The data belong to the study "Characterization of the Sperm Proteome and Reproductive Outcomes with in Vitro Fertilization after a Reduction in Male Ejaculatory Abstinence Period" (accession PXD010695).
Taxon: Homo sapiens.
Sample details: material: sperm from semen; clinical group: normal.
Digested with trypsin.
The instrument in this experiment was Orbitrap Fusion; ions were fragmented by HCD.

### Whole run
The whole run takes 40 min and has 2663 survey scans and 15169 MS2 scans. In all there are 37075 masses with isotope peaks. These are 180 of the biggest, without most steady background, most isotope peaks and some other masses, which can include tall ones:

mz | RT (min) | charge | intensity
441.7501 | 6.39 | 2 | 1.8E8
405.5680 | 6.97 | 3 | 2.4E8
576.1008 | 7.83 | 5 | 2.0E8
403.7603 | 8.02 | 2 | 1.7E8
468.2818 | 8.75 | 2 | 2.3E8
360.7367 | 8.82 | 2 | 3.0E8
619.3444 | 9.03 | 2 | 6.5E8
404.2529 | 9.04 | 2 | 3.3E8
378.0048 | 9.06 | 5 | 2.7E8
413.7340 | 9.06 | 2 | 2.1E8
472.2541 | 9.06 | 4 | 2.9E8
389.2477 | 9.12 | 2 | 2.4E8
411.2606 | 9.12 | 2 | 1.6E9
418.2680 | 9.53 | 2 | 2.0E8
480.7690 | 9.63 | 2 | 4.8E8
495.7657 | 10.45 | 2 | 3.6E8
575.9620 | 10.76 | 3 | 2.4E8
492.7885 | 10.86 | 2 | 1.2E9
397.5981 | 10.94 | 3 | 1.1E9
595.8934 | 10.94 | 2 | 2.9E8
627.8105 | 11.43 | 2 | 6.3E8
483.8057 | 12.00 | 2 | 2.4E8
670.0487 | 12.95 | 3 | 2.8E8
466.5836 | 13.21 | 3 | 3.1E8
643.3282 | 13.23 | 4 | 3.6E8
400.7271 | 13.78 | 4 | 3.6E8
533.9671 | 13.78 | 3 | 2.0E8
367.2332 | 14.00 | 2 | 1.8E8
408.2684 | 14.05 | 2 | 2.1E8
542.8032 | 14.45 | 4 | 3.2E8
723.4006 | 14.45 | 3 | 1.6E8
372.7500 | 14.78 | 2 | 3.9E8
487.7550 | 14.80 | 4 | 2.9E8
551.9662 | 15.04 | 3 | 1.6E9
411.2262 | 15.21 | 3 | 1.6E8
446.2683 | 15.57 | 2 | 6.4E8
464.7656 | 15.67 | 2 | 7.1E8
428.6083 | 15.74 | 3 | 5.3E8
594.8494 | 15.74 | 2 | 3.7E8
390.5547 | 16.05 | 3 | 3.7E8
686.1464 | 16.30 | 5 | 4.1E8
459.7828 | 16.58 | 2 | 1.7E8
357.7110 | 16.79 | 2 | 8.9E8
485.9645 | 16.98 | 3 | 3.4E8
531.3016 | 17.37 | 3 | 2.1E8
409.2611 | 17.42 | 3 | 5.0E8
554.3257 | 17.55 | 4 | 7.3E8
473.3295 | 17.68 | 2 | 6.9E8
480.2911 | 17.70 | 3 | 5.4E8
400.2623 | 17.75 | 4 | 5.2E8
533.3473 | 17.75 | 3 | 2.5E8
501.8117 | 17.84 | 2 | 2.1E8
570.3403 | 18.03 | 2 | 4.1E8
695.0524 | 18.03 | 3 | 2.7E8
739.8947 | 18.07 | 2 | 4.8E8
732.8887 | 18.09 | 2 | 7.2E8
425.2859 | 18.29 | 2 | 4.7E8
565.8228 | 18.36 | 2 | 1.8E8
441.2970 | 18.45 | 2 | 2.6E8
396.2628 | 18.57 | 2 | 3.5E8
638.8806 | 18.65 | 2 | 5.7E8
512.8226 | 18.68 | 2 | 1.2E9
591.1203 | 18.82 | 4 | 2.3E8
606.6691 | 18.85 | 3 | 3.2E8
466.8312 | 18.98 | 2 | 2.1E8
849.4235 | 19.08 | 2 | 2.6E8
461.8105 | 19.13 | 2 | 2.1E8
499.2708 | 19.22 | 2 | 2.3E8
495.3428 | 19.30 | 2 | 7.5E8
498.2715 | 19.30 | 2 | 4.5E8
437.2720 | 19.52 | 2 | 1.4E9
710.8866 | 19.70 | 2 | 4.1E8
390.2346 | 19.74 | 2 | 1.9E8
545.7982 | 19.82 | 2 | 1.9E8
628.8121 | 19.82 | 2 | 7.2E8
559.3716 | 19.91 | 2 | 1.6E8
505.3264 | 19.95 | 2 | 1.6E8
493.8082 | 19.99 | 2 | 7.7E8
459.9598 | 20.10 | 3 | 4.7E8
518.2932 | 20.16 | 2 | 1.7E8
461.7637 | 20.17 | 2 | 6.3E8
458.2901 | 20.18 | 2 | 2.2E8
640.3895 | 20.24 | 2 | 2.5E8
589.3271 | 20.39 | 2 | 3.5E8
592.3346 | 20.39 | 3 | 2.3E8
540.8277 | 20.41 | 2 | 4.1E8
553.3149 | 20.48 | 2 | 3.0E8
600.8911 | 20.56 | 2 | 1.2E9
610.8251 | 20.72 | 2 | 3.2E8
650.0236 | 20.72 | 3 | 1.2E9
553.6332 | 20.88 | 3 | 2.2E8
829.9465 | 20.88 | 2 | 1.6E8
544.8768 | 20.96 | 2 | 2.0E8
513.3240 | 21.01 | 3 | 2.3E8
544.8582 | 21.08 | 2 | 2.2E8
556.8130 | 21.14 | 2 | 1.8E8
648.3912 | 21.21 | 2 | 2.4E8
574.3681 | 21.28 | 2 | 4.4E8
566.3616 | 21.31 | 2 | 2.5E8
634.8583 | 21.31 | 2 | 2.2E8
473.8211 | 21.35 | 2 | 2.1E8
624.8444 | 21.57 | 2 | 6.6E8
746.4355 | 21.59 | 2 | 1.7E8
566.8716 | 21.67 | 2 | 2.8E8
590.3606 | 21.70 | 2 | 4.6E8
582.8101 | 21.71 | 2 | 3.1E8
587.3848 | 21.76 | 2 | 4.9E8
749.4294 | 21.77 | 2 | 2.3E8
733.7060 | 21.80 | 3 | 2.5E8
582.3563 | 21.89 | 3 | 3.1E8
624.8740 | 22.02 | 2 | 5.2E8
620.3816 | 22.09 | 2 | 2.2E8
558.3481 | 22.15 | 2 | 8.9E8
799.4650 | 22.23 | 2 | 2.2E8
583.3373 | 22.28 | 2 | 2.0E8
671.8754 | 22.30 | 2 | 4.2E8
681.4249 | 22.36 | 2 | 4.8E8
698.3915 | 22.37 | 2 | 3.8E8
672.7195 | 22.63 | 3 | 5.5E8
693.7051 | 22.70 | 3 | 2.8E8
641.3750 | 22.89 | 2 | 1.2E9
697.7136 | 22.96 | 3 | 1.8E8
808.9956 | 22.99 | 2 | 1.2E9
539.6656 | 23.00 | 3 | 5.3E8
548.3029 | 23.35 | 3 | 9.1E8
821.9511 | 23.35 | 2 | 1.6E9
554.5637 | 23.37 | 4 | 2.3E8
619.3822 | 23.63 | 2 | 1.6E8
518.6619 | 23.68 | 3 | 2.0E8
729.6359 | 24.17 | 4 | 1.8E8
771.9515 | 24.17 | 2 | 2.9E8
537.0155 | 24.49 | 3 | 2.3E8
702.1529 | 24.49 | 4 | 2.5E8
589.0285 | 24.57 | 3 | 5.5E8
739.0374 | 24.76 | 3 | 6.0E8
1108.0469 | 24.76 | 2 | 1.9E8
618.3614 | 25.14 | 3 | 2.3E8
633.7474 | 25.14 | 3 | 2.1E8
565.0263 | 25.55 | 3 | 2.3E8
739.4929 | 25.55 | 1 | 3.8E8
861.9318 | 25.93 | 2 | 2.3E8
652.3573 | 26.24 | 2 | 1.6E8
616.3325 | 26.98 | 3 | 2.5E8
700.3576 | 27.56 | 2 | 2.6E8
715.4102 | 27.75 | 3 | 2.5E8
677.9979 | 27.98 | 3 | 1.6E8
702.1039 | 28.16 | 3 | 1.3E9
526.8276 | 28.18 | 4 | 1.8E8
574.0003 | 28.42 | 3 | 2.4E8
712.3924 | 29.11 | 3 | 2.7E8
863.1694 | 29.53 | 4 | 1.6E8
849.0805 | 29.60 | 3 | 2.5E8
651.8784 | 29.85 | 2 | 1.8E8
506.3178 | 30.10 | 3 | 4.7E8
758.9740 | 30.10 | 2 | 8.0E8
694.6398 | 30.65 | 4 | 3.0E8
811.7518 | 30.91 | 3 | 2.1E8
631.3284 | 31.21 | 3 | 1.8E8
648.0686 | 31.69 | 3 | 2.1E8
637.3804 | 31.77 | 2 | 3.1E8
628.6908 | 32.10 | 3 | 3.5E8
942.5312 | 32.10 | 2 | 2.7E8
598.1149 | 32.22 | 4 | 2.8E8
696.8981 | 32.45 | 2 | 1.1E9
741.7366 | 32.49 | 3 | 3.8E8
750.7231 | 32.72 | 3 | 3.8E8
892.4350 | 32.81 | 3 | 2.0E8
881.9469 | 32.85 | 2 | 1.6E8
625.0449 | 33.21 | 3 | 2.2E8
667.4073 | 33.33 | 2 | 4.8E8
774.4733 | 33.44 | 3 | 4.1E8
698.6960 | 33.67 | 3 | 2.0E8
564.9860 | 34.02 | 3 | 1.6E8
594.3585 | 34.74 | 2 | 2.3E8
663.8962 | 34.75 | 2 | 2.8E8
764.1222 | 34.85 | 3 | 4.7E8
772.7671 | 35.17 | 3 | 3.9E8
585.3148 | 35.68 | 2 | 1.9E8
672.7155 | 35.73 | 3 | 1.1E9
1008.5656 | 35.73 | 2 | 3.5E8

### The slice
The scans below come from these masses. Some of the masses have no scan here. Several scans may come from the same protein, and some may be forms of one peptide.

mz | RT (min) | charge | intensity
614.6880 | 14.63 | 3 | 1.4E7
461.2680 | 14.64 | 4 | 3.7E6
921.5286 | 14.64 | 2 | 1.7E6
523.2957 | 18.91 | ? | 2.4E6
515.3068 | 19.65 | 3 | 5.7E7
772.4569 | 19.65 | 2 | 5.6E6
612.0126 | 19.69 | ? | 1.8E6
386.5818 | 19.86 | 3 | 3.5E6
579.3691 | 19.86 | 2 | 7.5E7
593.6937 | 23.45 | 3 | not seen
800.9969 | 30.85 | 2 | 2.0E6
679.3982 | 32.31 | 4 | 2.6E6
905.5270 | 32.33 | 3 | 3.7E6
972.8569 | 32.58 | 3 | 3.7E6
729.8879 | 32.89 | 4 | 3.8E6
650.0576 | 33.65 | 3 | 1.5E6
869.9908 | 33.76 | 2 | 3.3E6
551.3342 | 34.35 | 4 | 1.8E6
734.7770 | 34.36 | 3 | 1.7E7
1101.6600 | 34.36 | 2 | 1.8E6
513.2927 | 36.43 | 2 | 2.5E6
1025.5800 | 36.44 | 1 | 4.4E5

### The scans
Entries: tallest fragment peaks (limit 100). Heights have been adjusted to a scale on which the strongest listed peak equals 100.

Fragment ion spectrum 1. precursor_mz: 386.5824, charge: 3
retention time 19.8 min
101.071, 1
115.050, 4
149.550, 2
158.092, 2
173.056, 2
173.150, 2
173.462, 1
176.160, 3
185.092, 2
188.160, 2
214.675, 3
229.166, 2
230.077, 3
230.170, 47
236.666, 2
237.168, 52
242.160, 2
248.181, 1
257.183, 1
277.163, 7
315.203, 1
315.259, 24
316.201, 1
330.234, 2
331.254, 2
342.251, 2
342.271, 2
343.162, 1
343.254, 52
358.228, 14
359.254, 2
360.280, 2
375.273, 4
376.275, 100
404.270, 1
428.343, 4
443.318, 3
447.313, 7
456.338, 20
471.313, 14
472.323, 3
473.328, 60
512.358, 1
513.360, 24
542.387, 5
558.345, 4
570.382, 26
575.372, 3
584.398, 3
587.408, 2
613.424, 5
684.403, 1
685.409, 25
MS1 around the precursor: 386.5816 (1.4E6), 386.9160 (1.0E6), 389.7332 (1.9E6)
Matched peaks:
376.275: y1 +K[TMT6plex]
473.328: y2 +P
237.168: y2^2
343.254: b1 +[TMT6plex]-I
456.338: b2 +I
513.360: b3 +G
570.382: b4 +G
685.409: b5 +D
315.259: a1
428.343: a2
542.387: a4
115.050: int(GG)
173.056: int(GD)
230.077: int(GGD)
343.162: int(IGGD)
230.170: cleaved tag
Candidate: [TMT6plex]-IIGGDPK[TMT6plex] - near certain, 99%

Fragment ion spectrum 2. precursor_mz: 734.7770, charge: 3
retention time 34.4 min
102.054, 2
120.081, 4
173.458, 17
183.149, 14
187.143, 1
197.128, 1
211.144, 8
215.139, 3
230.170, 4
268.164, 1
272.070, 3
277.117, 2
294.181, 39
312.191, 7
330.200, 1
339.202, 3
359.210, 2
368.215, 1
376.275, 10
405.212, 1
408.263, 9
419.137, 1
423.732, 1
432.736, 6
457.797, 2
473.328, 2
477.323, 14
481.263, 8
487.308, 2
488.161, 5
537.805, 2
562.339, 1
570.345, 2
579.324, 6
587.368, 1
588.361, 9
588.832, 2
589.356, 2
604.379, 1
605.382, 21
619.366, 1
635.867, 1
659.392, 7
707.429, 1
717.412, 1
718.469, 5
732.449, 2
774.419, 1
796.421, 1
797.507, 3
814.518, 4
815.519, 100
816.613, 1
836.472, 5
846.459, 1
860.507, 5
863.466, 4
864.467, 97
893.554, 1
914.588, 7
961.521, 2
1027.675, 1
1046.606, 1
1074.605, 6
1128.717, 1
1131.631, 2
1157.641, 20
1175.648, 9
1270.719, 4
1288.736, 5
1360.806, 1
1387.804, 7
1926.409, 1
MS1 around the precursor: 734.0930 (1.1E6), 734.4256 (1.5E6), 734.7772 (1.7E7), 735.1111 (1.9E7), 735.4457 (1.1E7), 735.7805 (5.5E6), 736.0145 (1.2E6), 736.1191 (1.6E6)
Matched peaks:
376.275: y1 +K[TMT6plex]
477.323: y2 +T
605.382: y3 +Q
718.469: y4 +I
815.519: y5 +P
408.263: y5^2
914.588: y6 +V
457.797: y6^2
1027.675: y7 +L
1128.717: y8 +T
487.308: b3 +[TMT6plex]-GSL
588.361: b4 +T
864.467: b6 +FE
961.521: b7 +P
1074.605: b8 +L
1175.648: b9 +T
1288.736: b10 +L
1387.804: b11 +V
587.368: y3-H2O
797.507: y5-H2O
570.345: b4-H2O
717.412: b5-H2O
846.459: b6-H2O
1157.641: b9-H2O
1270.719: b10-H2O
836.472: a6
1046.606: a8
183.149: int(PL-CO)
187.143: int(LT-CO)
197.128: int(VP)
211.144: int(PL)
215.139: int(LT)
277.117: int(FE)
294.181: int(PLT-H2O)
312.191: int(PLT)
339.202: int(PIQ)
102.054: E immonium
120.081: F immonium
230.170: cleaved tag
Candidate: [TMT6plex]-GSLTFEPLTLVPIQTK[TMT6plex] - near certain, 99%

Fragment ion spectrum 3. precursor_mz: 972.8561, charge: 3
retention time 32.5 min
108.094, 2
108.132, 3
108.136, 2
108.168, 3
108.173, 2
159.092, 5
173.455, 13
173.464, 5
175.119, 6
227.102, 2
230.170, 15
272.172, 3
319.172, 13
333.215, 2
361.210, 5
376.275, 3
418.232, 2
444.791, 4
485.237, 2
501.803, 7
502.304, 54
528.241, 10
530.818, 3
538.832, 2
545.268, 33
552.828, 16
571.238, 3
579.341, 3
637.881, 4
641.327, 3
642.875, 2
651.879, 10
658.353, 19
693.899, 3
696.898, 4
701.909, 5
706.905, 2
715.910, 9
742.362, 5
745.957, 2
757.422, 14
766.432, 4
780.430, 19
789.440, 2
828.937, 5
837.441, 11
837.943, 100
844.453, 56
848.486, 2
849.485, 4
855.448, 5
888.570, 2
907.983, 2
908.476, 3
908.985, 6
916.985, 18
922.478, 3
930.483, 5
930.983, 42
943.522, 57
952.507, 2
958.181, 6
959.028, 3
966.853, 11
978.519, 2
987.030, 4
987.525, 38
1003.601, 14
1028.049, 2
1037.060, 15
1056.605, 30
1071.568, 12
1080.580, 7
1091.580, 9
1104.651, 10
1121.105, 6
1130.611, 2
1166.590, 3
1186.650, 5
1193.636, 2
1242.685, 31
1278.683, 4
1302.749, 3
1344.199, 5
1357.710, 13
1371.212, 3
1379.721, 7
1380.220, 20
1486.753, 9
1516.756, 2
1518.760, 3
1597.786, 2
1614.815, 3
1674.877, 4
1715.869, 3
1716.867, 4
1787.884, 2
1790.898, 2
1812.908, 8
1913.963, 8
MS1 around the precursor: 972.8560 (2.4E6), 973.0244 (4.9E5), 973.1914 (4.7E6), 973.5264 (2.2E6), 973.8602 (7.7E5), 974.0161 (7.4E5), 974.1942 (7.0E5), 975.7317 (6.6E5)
Matched peaks:
175.119: y1 +R
319.172: y3 +GS
545.268: y5 +PE
658.353: y6 +L
757.422: y7 +V
844.453: y8 +S
943.522: y9 +V
1056.605: y10 +L
1242.685: y11 +W
1357.710: y12 +D
1486.753: y13 +E
1614.815: y14 +Q
1715.869: y15 +T
1812.908: y16 +P
1913.963: y17 +T
1193.636: y19^2 +K[TMT6plex]D
1278.683: y21^2 +GL
361.210: b1 +[TMT6plex]-M
418.232: b2 +G
888.570: b4 +LK[TMT6plex]
444.791: b4^2
1003.601: b5 +D
502.304: b5^2
1104.651: b6 +T
552.828: b6^2
1302.749: b8 +PT
651.879: b8^2
715.910: b9^2 +Q
780.430: b10^2 +E
1674.877: b11 +D
837.943: b11^2
930.983: b12^2 +W
987.525: b13^2 +L
1037.060: b14^2 +V
1080.580: b15^2 +S
1186.650: b17^2 +VL
528.241: y5-NH3
641.327: y6-NH3
1597.786: y14-NH3
642.875: b8-H2O^2
706.905: b9-H2O^2
828.937: b11-H2O^2
922.478: b12-NH3^2
978.519: b13-H2O^2
1028.049: b14-H2O^2
1071.568: b15-H2O^2
1121.105: b16-H2O^2
333.215: a1
966.853: parent-H2O^3
227.102: int(PE)
571.238: int(PTQED)
159.092: W immonium
230.170: cleaved tag
1716.867: y15 iso1
Candidate: [TMT6plex]-MGLK[TMT6plex]DTPTQEDWLVSVLPEGSR - near certain, 99%
Probably mixed in: [TMT6plex]-YGYEIPVDMLC[Carbamidomethyl]K[TMT6plex], charge 2, m/z 973.51; its peaks: y1 376.275, b4 742.362, b5 855.448, y7 1091.580, b8 1166.590

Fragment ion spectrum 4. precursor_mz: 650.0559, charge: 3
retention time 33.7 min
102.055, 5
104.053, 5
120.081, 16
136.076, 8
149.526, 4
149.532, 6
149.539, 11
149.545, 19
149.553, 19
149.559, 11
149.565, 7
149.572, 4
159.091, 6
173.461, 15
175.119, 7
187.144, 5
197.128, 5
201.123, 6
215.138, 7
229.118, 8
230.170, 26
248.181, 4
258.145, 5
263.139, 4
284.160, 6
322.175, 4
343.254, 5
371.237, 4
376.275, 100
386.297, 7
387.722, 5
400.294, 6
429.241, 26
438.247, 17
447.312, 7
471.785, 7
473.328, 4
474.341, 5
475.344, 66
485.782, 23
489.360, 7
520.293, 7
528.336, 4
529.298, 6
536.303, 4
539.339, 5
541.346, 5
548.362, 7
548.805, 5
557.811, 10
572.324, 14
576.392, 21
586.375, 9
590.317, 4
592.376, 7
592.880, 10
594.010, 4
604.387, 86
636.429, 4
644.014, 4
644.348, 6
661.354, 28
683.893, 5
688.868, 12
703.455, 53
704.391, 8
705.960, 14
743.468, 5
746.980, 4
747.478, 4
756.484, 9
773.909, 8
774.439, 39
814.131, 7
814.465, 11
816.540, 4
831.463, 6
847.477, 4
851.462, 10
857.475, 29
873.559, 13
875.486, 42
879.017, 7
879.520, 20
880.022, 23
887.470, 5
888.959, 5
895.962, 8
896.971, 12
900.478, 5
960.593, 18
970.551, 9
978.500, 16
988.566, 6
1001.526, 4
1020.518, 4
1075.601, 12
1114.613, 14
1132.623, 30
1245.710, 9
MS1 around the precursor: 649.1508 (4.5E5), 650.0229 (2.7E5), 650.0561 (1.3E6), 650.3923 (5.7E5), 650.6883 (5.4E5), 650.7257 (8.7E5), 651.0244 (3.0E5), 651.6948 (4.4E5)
Matched peaks:
376.275: y1 +K[TMT6plex]
475.344: y2 +V
604.387: y3 +E
703.455: y4 +V
816.540: y5 +L
873.559: y6 +G
960.593: y7 +S
343.254: b1 +[TMT6plex]-L
590.317: b3 +C[Carbamidomethyl]S
661.354: b4 +A
774.439: b5 +L
875.486: b6 +T
988.566: b7 +L
1075.601: b8 +S
1132.623: b9 +G
1245.710: b10 +L
586.375: y3-H2O
528.336: y8-H2O^2
857.475: b6-H2O
970.551: b7-H2O
1114.613: b9-H2O
187.144: int(LT-CO)
197.128: int(LT-H2O)
201.123: int(LS)
215.138: int(LT)
229.118: int(VE)
258.145: int(LSG)
102.055: E immonium
230.170: cleaved tag
Candidate: [TMT6plex]-LC[Carbamidomethyl]SALTLSGLVEVK[TMT6plex] - near certain, 99%

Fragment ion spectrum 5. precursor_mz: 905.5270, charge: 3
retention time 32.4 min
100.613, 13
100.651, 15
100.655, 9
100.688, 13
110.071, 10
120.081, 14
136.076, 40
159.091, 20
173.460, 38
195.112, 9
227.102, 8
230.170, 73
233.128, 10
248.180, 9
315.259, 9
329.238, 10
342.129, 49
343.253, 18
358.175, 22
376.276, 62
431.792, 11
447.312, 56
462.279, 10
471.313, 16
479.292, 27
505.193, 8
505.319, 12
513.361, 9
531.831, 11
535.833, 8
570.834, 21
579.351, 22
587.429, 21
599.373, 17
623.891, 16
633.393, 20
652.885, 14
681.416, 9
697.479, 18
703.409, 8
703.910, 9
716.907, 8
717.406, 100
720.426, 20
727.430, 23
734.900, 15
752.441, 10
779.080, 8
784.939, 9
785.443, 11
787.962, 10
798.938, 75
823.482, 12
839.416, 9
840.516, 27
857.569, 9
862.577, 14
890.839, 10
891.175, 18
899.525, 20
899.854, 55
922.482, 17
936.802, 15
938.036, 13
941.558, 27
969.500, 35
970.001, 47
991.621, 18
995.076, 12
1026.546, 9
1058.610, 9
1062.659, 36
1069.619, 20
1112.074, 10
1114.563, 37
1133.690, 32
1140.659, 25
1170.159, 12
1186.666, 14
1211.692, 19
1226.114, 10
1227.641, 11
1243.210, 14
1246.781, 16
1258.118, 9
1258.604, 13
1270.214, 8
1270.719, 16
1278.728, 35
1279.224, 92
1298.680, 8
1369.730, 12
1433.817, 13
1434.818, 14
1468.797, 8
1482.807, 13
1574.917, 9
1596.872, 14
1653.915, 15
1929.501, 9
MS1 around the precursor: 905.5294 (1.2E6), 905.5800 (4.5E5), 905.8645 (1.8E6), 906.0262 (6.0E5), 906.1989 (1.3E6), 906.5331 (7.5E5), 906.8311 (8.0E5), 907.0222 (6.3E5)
Matched peaks:
376.276: y1 +K[TMT6plex]
505.319: y2 +E
862.577: y3 +K[TMT6plex]
431.792: y3^2
991.621: y4 +E
1062.659: y5 +A
531.831: y5^2
1133.690: y6 +A
1246.781: y7 +L
623.891: y7^2
752.441: y9^2 +QE
1574.917: y10 +A
787.962: y10^2
823.482: y11^2 +A
938.036: y13^2 +TQ
1058.610: y15^2 +QL
1186.666: y17^2 +QQ
343.253: b1 +[TMT6plex]-L
471.313: b2 +Q
599.373: b3 +Q
727.430: b4 +Q
840.516: b5 +L
941.558: b6 +T
1069.619: b7 +Q
1140.659: b8 +A
1211.692: b9 +A
1468.797: b11 +QE
1170.159: b17^2
315.259: a1
899.525: parent-H2O^3
899.854: parent-NH3^3
230.170: cleaved tag
Candidate: [TMT6plex]-LQQQLTQAAQELAAEK[TMT6plex]EK[TMT6plex] - near certain, 99%
Probably mixed in: [TMT6plex]-VLAALPAAELVQAC[Carbamidomethyl]R, charge 2, m/z 906.03; its peaks: b3 513.361, b5 697.479, y10 1114.563, y13 1369.730, y14 1482.807

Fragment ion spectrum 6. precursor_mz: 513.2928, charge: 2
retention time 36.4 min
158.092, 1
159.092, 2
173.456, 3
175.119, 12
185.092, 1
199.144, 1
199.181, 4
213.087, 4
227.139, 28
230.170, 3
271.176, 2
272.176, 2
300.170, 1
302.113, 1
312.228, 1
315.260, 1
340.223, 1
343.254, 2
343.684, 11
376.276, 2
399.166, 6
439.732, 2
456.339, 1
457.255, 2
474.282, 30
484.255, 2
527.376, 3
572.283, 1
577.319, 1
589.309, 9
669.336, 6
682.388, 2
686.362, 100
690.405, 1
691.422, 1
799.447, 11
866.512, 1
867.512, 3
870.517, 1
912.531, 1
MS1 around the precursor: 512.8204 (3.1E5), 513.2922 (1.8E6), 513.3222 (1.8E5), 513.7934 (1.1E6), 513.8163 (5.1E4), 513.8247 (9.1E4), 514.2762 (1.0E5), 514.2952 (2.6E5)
Matched peaks:
175.119: y1 +R
272.176: y2 +P
799.447: y7
912.531: y8 +L
227.139: b2 +[Acetyl]-AL
158.092: y1-NH3
199.144: a2
Candidate: [Acetyl]-ALSAQQIPR - very likely, 95%

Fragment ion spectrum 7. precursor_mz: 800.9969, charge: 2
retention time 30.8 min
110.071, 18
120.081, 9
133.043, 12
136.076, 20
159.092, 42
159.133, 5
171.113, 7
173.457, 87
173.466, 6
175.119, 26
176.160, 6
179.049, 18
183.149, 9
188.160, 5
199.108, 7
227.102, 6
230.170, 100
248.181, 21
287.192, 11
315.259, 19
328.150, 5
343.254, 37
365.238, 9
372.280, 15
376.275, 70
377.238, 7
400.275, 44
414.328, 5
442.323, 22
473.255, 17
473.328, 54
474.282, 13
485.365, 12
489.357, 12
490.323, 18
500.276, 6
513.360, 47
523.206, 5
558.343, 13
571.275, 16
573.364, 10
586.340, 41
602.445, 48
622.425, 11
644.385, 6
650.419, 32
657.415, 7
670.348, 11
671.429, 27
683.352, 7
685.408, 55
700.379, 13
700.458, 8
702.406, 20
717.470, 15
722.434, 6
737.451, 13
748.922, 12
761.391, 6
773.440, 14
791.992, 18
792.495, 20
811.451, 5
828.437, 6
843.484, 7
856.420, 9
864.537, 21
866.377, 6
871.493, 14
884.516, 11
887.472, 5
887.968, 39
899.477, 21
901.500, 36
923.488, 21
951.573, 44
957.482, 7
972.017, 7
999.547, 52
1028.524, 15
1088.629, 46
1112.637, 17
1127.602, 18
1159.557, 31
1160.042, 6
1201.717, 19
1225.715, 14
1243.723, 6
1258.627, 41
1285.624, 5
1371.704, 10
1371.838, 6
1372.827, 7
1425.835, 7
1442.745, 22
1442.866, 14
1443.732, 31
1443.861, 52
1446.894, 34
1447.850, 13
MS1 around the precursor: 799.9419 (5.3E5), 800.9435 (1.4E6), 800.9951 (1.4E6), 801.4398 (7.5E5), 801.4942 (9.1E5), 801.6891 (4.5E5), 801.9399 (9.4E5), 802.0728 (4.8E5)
Matched peaks:
376.275: y1 +K[TMT6plex]
489.357: y2 +L
602.445: y3 +L
717.470: y4 +D
864.537: y5 +F
951.573: y6 +S
1088.629: y7 +H
1201.717: y8 +L
287.192: b1 +[TMT6plex]-G
400.275: b2 +L
513.360: b3 +L
650.419: b4 +H
737.451: b5 +S
884.516: b6 +F
999.547: b7 +D
500.276: b7^2
1112.637: b8 +L
1225.715: b9 +L
372.280: a2
485.365: a3
622.425: a4
791.992: parent-H2O^2
110.071: H immonium
120.081: F immonium
230.170: cleaved tag
792.495: parent-H2O^2 iso1
Candidate: [TMT6plex]-GLLHSFDLLK[TMT6plex] - near certain, 99%
Probably mixed in: [TMT6plex]-LVMEAQPEWLR, charge 2, m/z 800.94; its peaks: y1 175.119, b2 442.323, y3 474.282, b3 573.364, y5 700.379, b4 702.406, b5 773.440, y6 828.437, y7 899.477, b6 901.500, b8 1127.602, y9 1159.557, y10 1258.627

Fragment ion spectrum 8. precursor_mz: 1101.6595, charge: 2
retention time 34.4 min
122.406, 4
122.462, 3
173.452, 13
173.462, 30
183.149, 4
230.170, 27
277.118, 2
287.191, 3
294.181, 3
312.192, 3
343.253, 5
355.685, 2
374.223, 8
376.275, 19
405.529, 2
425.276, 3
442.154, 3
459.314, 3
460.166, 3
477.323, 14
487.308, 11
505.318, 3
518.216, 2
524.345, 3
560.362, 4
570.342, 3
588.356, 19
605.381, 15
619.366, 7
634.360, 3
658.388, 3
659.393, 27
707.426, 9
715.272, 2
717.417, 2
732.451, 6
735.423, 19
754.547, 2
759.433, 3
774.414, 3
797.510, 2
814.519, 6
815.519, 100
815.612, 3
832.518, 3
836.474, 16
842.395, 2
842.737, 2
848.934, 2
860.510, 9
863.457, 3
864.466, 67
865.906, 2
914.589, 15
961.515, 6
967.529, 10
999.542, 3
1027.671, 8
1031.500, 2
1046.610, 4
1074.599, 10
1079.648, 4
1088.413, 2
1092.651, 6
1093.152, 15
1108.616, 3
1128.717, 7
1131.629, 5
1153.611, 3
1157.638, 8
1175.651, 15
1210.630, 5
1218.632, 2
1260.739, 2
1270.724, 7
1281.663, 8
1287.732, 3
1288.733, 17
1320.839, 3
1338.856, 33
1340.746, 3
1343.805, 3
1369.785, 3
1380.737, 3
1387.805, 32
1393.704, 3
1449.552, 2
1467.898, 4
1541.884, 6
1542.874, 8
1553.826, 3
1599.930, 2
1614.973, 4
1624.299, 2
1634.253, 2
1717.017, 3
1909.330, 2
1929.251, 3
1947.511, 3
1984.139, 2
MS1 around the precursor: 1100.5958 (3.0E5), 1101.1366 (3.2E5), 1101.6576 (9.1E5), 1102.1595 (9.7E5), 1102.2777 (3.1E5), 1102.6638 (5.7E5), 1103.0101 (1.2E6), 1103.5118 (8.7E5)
Same neutral mass as scan 2, at another charge and at about the same time. Recurring here: that scan's b11, y1, y2, y3, y5, y6, y7 and y8.
Matched peaks:
376.275: y1 +K[TMT6plex]
477.323: y2 +T
605.381: y3 +Q
815.519: y5 +PI
914.589: y6 +V
1027.671: y7 +L
1128.717: y8 +T
1338.856: y10 +PL
1467.898: y11 +E
1614.973: y12 +F
287.191: b1 +[TMT6plex]-G
374.223: b2 +S
487.308: b3 +L
588.356: b4 +T
735.423: b5 +F
864.466: b6 +E
961.515: b7 +P
1074.599: b8 +L
1175.651: b9 +T
1288.733: b10 +L
1387.805: b11 +V
797.510: y5-H2O
1320.839: y10-H2O
570.342: b4-H2O
717.417: b5-H2O
1157.638: b9-H2O
1270.724: b10-H2O
1369.785: b11-H2O
459.314: a3
560.362: a4
707.426: a5
836.474: a6
1046.610: a8
1260.739: a10
1092.651: parent-H2O^2
1093.152: parent-NH3^2
277.118: int(FE)
294.181: int(PLT-H2O)
312.192: int(PLT)
425.276: int(PLTL)
524.345: int(PLTLV)
230.170: cleaved tag
Candidate: [TMT6plex]-GSLTFEPLTLVPIQTK[TMT6plex] - near certain, 99%

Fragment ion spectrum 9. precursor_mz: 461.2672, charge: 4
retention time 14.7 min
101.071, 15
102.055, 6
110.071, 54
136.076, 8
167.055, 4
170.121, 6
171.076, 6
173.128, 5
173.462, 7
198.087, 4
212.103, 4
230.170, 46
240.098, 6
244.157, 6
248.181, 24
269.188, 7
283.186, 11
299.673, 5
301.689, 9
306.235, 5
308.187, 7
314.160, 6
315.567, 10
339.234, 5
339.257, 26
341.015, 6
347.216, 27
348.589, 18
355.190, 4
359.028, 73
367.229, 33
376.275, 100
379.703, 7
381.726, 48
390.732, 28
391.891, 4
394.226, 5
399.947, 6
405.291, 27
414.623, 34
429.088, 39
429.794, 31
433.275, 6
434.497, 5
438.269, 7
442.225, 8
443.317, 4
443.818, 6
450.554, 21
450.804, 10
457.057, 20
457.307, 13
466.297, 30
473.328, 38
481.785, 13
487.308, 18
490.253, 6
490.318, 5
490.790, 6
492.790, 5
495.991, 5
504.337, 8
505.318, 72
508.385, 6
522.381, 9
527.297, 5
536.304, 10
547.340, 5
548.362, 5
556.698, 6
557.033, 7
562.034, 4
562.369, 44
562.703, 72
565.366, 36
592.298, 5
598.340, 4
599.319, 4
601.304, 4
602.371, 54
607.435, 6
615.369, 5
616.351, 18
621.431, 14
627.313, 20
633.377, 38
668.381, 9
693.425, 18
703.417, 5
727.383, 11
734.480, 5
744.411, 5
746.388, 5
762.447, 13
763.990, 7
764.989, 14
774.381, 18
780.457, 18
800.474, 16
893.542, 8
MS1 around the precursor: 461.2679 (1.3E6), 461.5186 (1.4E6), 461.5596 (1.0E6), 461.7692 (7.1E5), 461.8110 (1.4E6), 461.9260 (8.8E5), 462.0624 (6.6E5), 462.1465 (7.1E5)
Matched peaks:
376.275: y1 +K[TMT6plex]
505.318: y2 +E
633.377: y3 +Q
367.229: b1 +[TMT6plex]-H
466.297: b2 +V
565.366: b3 +V
283.186: b3^2
693.425: b4 +Q
347.216: b4^2
780.457: b5 +S
390.732: b5^2
893.542: b6 +I
490.790: b7^2 +S
487.308: y2-H2O
244.157: y2-H2O^2
615.369: y3-H2O
616.351: y3-NH3
308.187: y3-H2O^2
744.411: y4-NH3
762.447: b5-H2O
381.726: b5-H2O^2
438.269: b6-H2O^2
481.785: b7-H2O^2
339.234: a1
101.071: Q immonium
102.055: E immonium
110.071: H immonium
230.170: cleaved tag
Candidate: [TMT6plex]-HVVQSISTQQEK[TMT6plex] - near certain, 99%

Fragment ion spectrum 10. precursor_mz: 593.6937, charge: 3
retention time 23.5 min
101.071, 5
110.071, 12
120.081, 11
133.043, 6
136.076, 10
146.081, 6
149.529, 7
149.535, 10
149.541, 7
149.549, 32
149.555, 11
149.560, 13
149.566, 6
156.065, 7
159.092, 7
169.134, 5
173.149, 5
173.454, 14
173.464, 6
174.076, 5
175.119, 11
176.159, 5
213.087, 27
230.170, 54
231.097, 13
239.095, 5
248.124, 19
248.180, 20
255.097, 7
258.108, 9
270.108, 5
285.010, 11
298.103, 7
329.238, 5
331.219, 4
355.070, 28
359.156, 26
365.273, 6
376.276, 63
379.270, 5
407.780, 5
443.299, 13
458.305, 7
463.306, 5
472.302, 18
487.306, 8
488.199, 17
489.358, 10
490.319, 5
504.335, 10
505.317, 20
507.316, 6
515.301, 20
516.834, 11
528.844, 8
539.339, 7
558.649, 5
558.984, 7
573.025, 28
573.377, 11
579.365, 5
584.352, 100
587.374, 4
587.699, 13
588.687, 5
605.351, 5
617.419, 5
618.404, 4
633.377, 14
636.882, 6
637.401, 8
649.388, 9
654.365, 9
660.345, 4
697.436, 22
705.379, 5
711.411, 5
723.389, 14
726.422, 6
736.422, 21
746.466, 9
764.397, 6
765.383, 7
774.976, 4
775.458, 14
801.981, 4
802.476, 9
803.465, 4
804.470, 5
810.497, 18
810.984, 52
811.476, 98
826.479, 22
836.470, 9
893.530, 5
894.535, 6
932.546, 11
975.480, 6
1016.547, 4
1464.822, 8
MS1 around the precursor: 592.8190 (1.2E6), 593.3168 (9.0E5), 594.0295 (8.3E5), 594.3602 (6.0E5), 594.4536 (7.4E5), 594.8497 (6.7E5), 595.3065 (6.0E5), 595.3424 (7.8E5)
Matched peaks:
376.276: y1 +K[TMT6plex]
507.316: y2 +M
723.389: y4 +ES
836.470: y5 +L
329.238: b1 +[TMT6plex]-V
407.780: b3^2 +K[TMT6plex]Q
472.302: b4^2 +E
528.844: b5^2 +L
636.882: b7^2 +ES
705.379: y4-H2O
101.071: Q immonium
230.170: cleaved tag
Candidate: [TMT6plex]-VK[TMT6plex]QELESMK[TMT6plex] - near certain, 99%

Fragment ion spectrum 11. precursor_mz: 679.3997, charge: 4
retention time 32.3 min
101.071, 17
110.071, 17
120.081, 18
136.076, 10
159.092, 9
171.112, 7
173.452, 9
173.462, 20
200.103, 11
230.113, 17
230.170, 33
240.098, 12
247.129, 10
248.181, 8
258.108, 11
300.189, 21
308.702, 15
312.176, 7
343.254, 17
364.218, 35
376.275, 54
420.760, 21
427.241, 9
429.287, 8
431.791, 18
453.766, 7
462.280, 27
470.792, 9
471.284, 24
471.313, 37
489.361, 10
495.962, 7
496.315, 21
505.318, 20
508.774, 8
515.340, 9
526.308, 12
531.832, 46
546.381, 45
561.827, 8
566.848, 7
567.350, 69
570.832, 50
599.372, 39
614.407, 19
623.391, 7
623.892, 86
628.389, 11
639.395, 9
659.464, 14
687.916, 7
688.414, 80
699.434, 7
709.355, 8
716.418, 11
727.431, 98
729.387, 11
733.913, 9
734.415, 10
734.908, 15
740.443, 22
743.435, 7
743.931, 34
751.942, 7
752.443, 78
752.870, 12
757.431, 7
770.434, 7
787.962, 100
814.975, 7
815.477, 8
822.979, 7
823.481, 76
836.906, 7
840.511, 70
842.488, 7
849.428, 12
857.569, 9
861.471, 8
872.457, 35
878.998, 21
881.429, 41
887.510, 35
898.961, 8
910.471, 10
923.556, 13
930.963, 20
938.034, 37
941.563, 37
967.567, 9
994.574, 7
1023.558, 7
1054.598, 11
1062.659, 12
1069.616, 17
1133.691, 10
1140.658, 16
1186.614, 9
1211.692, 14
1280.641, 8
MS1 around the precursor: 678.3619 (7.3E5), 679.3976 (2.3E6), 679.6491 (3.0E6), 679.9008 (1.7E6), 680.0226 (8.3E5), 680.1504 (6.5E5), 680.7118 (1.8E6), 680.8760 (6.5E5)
The same neutral mass as scan 5, in a different charge state and at about the same time. The peaks in common include that scan's y5, y5^2, y6, y7^2, y9^2, y10^2, y11^2 and y13^2.
Matched peaks:
376.275: y1 +K[TMT6plex]
505.318: y2 +E
431.791: y3^2 +K[TMT6plex]
496.315: y4^2 +E
1062.659: y5 +A
531.832: y5^2
1133.691: y6 +A
567.350: y6^2
623.892: y7^2 +L
688.414: y8^2 +E
752.443: y9^2 +Q
787.962: y10^2 +A
823.481: y11^2 +A
887.510: y12^2 +Q
938.034: y13^2 +T
994.574: y14^2 +L
343.254: b1 +[TMT6plex]-L
471.313: b2 +Q
599.372: b3 +Q
727.431: b4 +Q
840.511: b5 +L
941.563: b6 +T
1069.616: b7 +Q
1140.658: b8 +A
1211.692: b9 +A
743.435: y9-H2O^2
743.931: y9-NH3^2
878.998: y12-NH3^2
923.556: b6-H2O
699.434: a4
200.103: int(QA)
230.113: int(TQ)
240.098: int(QE-H2O)
258.108: int(QE)
101.071: Q immonium
230.170: cleaved tag
Candidate: [TMT6plex]-LQQQLTQAAQELAAEK[TMT6plex]EK[TMT6plex] - near certain, 99%

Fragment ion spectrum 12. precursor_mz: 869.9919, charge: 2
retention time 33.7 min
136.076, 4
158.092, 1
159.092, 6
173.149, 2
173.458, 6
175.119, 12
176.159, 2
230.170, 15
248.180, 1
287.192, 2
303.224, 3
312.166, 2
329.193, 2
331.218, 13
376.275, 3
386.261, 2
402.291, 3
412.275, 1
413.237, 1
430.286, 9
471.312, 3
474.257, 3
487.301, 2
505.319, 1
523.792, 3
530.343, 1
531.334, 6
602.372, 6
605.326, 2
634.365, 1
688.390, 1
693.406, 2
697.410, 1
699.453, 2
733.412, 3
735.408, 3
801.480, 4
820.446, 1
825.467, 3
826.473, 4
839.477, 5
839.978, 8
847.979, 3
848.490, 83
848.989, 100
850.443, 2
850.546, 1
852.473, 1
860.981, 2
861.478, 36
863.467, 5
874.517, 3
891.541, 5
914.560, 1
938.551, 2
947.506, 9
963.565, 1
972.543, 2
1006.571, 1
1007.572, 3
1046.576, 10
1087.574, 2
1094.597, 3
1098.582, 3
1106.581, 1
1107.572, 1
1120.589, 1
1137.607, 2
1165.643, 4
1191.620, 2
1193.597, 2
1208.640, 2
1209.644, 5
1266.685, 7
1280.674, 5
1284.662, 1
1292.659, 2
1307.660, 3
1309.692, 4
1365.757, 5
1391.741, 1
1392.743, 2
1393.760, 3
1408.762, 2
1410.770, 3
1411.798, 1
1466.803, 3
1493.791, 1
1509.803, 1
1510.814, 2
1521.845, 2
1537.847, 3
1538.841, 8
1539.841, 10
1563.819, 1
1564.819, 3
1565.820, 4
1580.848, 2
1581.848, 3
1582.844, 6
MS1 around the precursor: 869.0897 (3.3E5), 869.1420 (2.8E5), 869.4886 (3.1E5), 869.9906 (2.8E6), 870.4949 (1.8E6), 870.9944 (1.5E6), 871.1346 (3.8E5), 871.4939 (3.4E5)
Matched peaks: none
Candidate: not identified

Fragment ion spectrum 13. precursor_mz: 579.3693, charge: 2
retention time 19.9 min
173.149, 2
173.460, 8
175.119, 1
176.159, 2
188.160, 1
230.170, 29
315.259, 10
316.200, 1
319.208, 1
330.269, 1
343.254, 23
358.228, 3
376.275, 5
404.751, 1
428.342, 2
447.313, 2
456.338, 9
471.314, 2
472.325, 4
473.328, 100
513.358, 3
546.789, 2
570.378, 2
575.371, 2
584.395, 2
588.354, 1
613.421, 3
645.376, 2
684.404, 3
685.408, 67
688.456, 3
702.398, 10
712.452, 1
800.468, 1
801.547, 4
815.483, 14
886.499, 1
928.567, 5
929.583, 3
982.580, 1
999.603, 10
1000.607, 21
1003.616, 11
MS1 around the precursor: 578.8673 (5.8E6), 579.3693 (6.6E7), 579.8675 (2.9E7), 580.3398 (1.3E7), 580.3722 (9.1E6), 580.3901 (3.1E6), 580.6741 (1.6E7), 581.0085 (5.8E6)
Same neutral mass as scan 1, at another charge and at about the same time. Shared peaks include scan 1's b1, b2, b3, b4, b5, y1 and y2.
Matched peaks:
376.275: y1 +K[TMT6plex]
473.328: y2 +P
588.354: y3 +D
645.376: y4 +G
702.398: y5 +G
815.483: y6 +I
343.254: b1 +[TMT6plex]-I
456.338: b2 +I
513.358: b3 +G
570.378: b4 +G
685.408: b5 +D
315.259: a1
428.342: a2
230.170: cleaved tag
Candidate: [TMT6plex]-IIGGDPK[TMT6plex] - near certain, 99%

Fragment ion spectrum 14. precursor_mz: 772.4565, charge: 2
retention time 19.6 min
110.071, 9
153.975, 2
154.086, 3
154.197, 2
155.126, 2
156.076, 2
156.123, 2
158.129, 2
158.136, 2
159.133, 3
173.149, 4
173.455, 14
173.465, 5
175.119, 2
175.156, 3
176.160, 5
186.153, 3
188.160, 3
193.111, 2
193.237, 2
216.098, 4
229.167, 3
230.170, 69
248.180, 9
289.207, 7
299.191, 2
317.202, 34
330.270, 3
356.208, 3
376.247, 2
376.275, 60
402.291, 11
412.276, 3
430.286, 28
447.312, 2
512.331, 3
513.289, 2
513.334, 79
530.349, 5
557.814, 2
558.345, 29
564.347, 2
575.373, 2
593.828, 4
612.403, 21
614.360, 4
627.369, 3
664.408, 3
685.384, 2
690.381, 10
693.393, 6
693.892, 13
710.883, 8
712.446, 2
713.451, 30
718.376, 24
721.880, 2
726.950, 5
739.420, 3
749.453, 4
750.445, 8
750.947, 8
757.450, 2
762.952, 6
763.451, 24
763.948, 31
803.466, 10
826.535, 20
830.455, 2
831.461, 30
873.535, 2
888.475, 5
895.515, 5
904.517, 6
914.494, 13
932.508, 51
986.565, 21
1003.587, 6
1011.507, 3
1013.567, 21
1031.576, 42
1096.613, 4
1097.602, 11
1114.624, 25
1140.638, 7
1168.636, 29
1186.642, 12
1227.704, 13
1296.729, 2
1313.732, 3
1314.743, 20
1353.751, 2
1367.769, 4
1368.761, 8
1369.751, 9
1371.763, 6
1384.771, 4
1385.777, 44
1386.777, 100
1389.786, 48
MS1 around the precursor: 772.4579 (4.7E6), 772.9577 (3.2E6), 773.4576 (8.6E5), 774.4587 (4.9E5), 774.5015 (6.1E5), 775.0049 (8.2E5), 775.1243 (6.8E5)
Matched peaks:
376.275: y1 +K[TMT6plex]
513.334: y2 +H
612.403: y3 +V
713.451: y4 +T
826.535: y5 +L
986.565: y6 +C[Carbamidomethyl]
1114.624: y7 +Q
557.814: y7^2
1227.704: y8 +I
614.360: y8^2
317.202: b1 +[TMT6plex]-S
430.286: b2 +I
558.345: b3 +Q
718.376: b4 +C[Carbamidomethyl]
831.461: b5 +L
932.508: b6 +T
1031.576: b7 +V
1168.636: b8 +H
1096.613: y7-H2O
1097.602: y7-NH3
412.276: b2-H2O
914.494: b6-H2O
1013.567: b7-H2O
289.207: a1
402.291: a2
530.349: a3
690.381: a4
803.466: a5
904.517: a6
1003.587: a7
1140.638: a8
763.451: parent-H2O^2
763.948: parent-NH3^2
110.071: H immonium
230.170: cleaved tag
Candidate: [TMT6plex]-SIQC[Carbamidomethyl]LTVHK[TMT6plex] - near certain, 99%

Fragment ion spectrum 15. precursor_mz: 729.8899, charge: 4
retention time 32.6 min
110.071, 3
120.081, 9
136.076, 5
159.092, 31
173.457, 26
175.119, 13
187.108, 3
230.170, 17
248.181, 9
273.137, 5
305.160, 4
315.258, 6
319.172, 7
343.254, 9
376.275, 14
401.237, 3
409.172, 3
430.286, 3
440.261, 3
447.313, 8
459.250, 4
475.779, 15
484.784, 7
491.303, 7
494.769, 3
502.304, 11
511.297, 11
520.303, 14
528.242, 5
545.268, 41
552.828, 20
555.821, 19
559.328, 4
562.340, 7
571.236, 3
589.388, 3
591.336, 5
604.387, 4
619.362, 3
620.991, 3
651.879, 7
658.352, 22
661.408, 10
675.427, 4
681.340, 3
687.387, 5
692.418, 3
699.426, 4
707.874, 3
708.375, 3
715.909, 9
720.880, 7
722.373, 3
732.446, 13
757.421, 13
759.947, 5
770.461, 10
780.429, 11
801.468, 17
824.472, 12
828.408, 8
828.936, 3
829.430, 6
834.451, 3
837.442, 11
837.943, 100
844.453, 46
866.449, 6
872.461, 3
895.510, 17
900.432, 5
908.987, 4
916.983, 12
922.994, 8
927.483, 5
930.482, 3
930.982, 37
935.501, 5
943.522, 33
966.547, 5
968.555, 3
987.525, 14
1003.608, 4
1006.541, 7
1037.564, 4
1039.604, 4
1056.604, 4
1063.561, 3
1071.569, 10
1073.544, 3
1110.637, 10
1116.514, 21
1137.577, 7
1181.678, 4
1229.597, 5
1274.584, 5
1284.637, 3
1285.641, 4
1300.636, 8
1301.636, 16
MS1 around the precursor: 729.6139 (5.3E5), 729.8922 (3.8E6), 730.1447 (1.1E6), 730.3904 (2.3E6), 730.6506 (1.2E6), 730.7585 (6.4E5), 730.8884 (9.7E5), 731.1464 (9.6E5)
Same neutral mass as scan 3, at another charge and at about the same time. Shared peaks include scan 3's y1, y3, y5, y6, y7, y8, y9 and y10.
Matched peaks:
175.119: y1 +R
319.172: y3 +GS
545.268: y5 +PE
273.137: y5^2
658.352: y6 +L
757.421: y7 +V
844.453: y8 +S
943.522: y9 +V
1056.604: y10 +L
1003.608: b5
502.304: b5^2
552.828: b6^2 +T
651.879: b8^2 +PT
715.909: b9^2 +Q
780.429: b10^2 +E
837.943: b11^2 +D
930.982: b12^2 +W
987.525: b13^2 +L
528.242: y5-NH3
828.936: b11-H2O^2
829.430: b11-NH3^2
1071.569: b15-H2O^2
187.108: int(VS)
571.236: int(PTQED)
159.092: W immonium
230.170: cleaved tag
Candidate: [TMT6plex]-MGLK[TMT6plex]DTPTQEDWLVSVLPEGSR - very likely, 90%

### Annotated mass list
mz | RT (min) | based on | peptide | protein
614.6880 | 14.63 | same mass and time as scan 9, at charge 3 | [TMT6plex]-HVVQSISTQQEK[TMT6plex] | ATP5PB
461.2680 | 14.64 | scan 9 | [TMT6plex]-HVVQSISTQQEK[TMT6plex] | ATP5PB
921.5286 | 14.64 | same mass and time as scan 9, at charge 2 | [TMT6plex]-HVVQSISTQQEK[TMT6plex] | ATP5PB
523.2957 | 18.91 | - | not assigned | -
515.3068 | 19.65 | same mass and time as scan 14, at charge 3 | [TMT6plex]-SIQC[Carbamidomethyl]LTVHK[TMT6plex] | WDR1
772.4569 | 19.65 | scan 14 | [TMT6plex]-SIQC[Carbamidomethyl]LTVHK[TMT6plex] | WDR1
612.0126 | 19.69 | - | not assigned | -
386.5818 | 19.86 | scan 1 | [TMT6plex]-IIGGDPK[TMT6plex] | WDR1
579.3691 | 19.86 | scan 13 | [TMT6plex]-IIGGDPK[TMT6plex] | WDR1
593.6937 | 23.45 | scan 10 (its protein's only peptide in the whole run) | [TMT6plex]-VK[TMT6plex]QELESMK[TMT6plex] | ERC1 (rests on one peptide)
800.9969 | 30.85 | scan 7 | [TMT6plex]-GLLHSFDLLK[TMT6plex] | EIF2A
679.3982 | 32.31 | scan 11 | [TMT6plex]-LQQQLTQAAQELAAEK[TMT6plex]EK[TMT6plex] | EEA1
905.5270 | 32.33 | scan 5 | [TMT6plex]-LQQQLTQAAQELAAEK[TMT6plex]EK[TMT6plex] | EEA1
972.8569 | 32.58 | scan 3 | [TMT6plex]-MGLK[TMT6plex]DTPTQEDWLVSVLPEGSR | XPNPEP1
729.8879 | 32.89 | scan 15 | [TMT6plex]-MGLK[TMT6plex]DTPTQEDWLVSVLPEGSR | XPNPEP1
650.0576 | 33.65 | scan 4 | [TMT6plex]-LC[Carbamidomethyl]SALTLSGLVEVK[TMT6plex] | CIAPIN1
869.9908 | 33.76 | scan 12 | not assigned | -
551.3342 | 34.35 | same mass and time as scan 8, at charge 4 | [TMT6plex]-GSLTFEPLTLVPIQTK[TMT6plex] | XPNPEP1
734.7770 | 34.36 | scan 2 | [TMT6plex]-GSLTFEPLTLVPIQTK[TMT6plex] | XPNPEP1
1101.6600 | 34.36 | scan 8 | [TMT6plex]-GSLTFEPLTLVPIQTK[TMT6plex] | XPNPEP1
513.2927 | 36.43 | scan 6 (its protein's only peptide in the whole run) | [Acetyl]-ALSAQQIPR | MTERF3 (rests on one peptide)
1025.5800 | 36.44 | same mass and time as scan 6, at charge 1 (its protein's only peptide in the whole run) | [Acetyl]-ALSAQQIPR | MTERF3 (rests on one peptide)

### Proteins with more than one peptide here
- Scans 1, 13 and 14: 2 peptides of WD repeat-containing protein 1 (WDR1, O75083). These scans cover residues 22-28 and 322-330 of its 606 residues.
- Scans 2, 3, 8 and 15: 2 peptides of Xaa-Pro aminopeptidase 1 (XPNPEP1, Q9NQW7). These scans cover residues 95-116 and 555-570 of its 623 residues.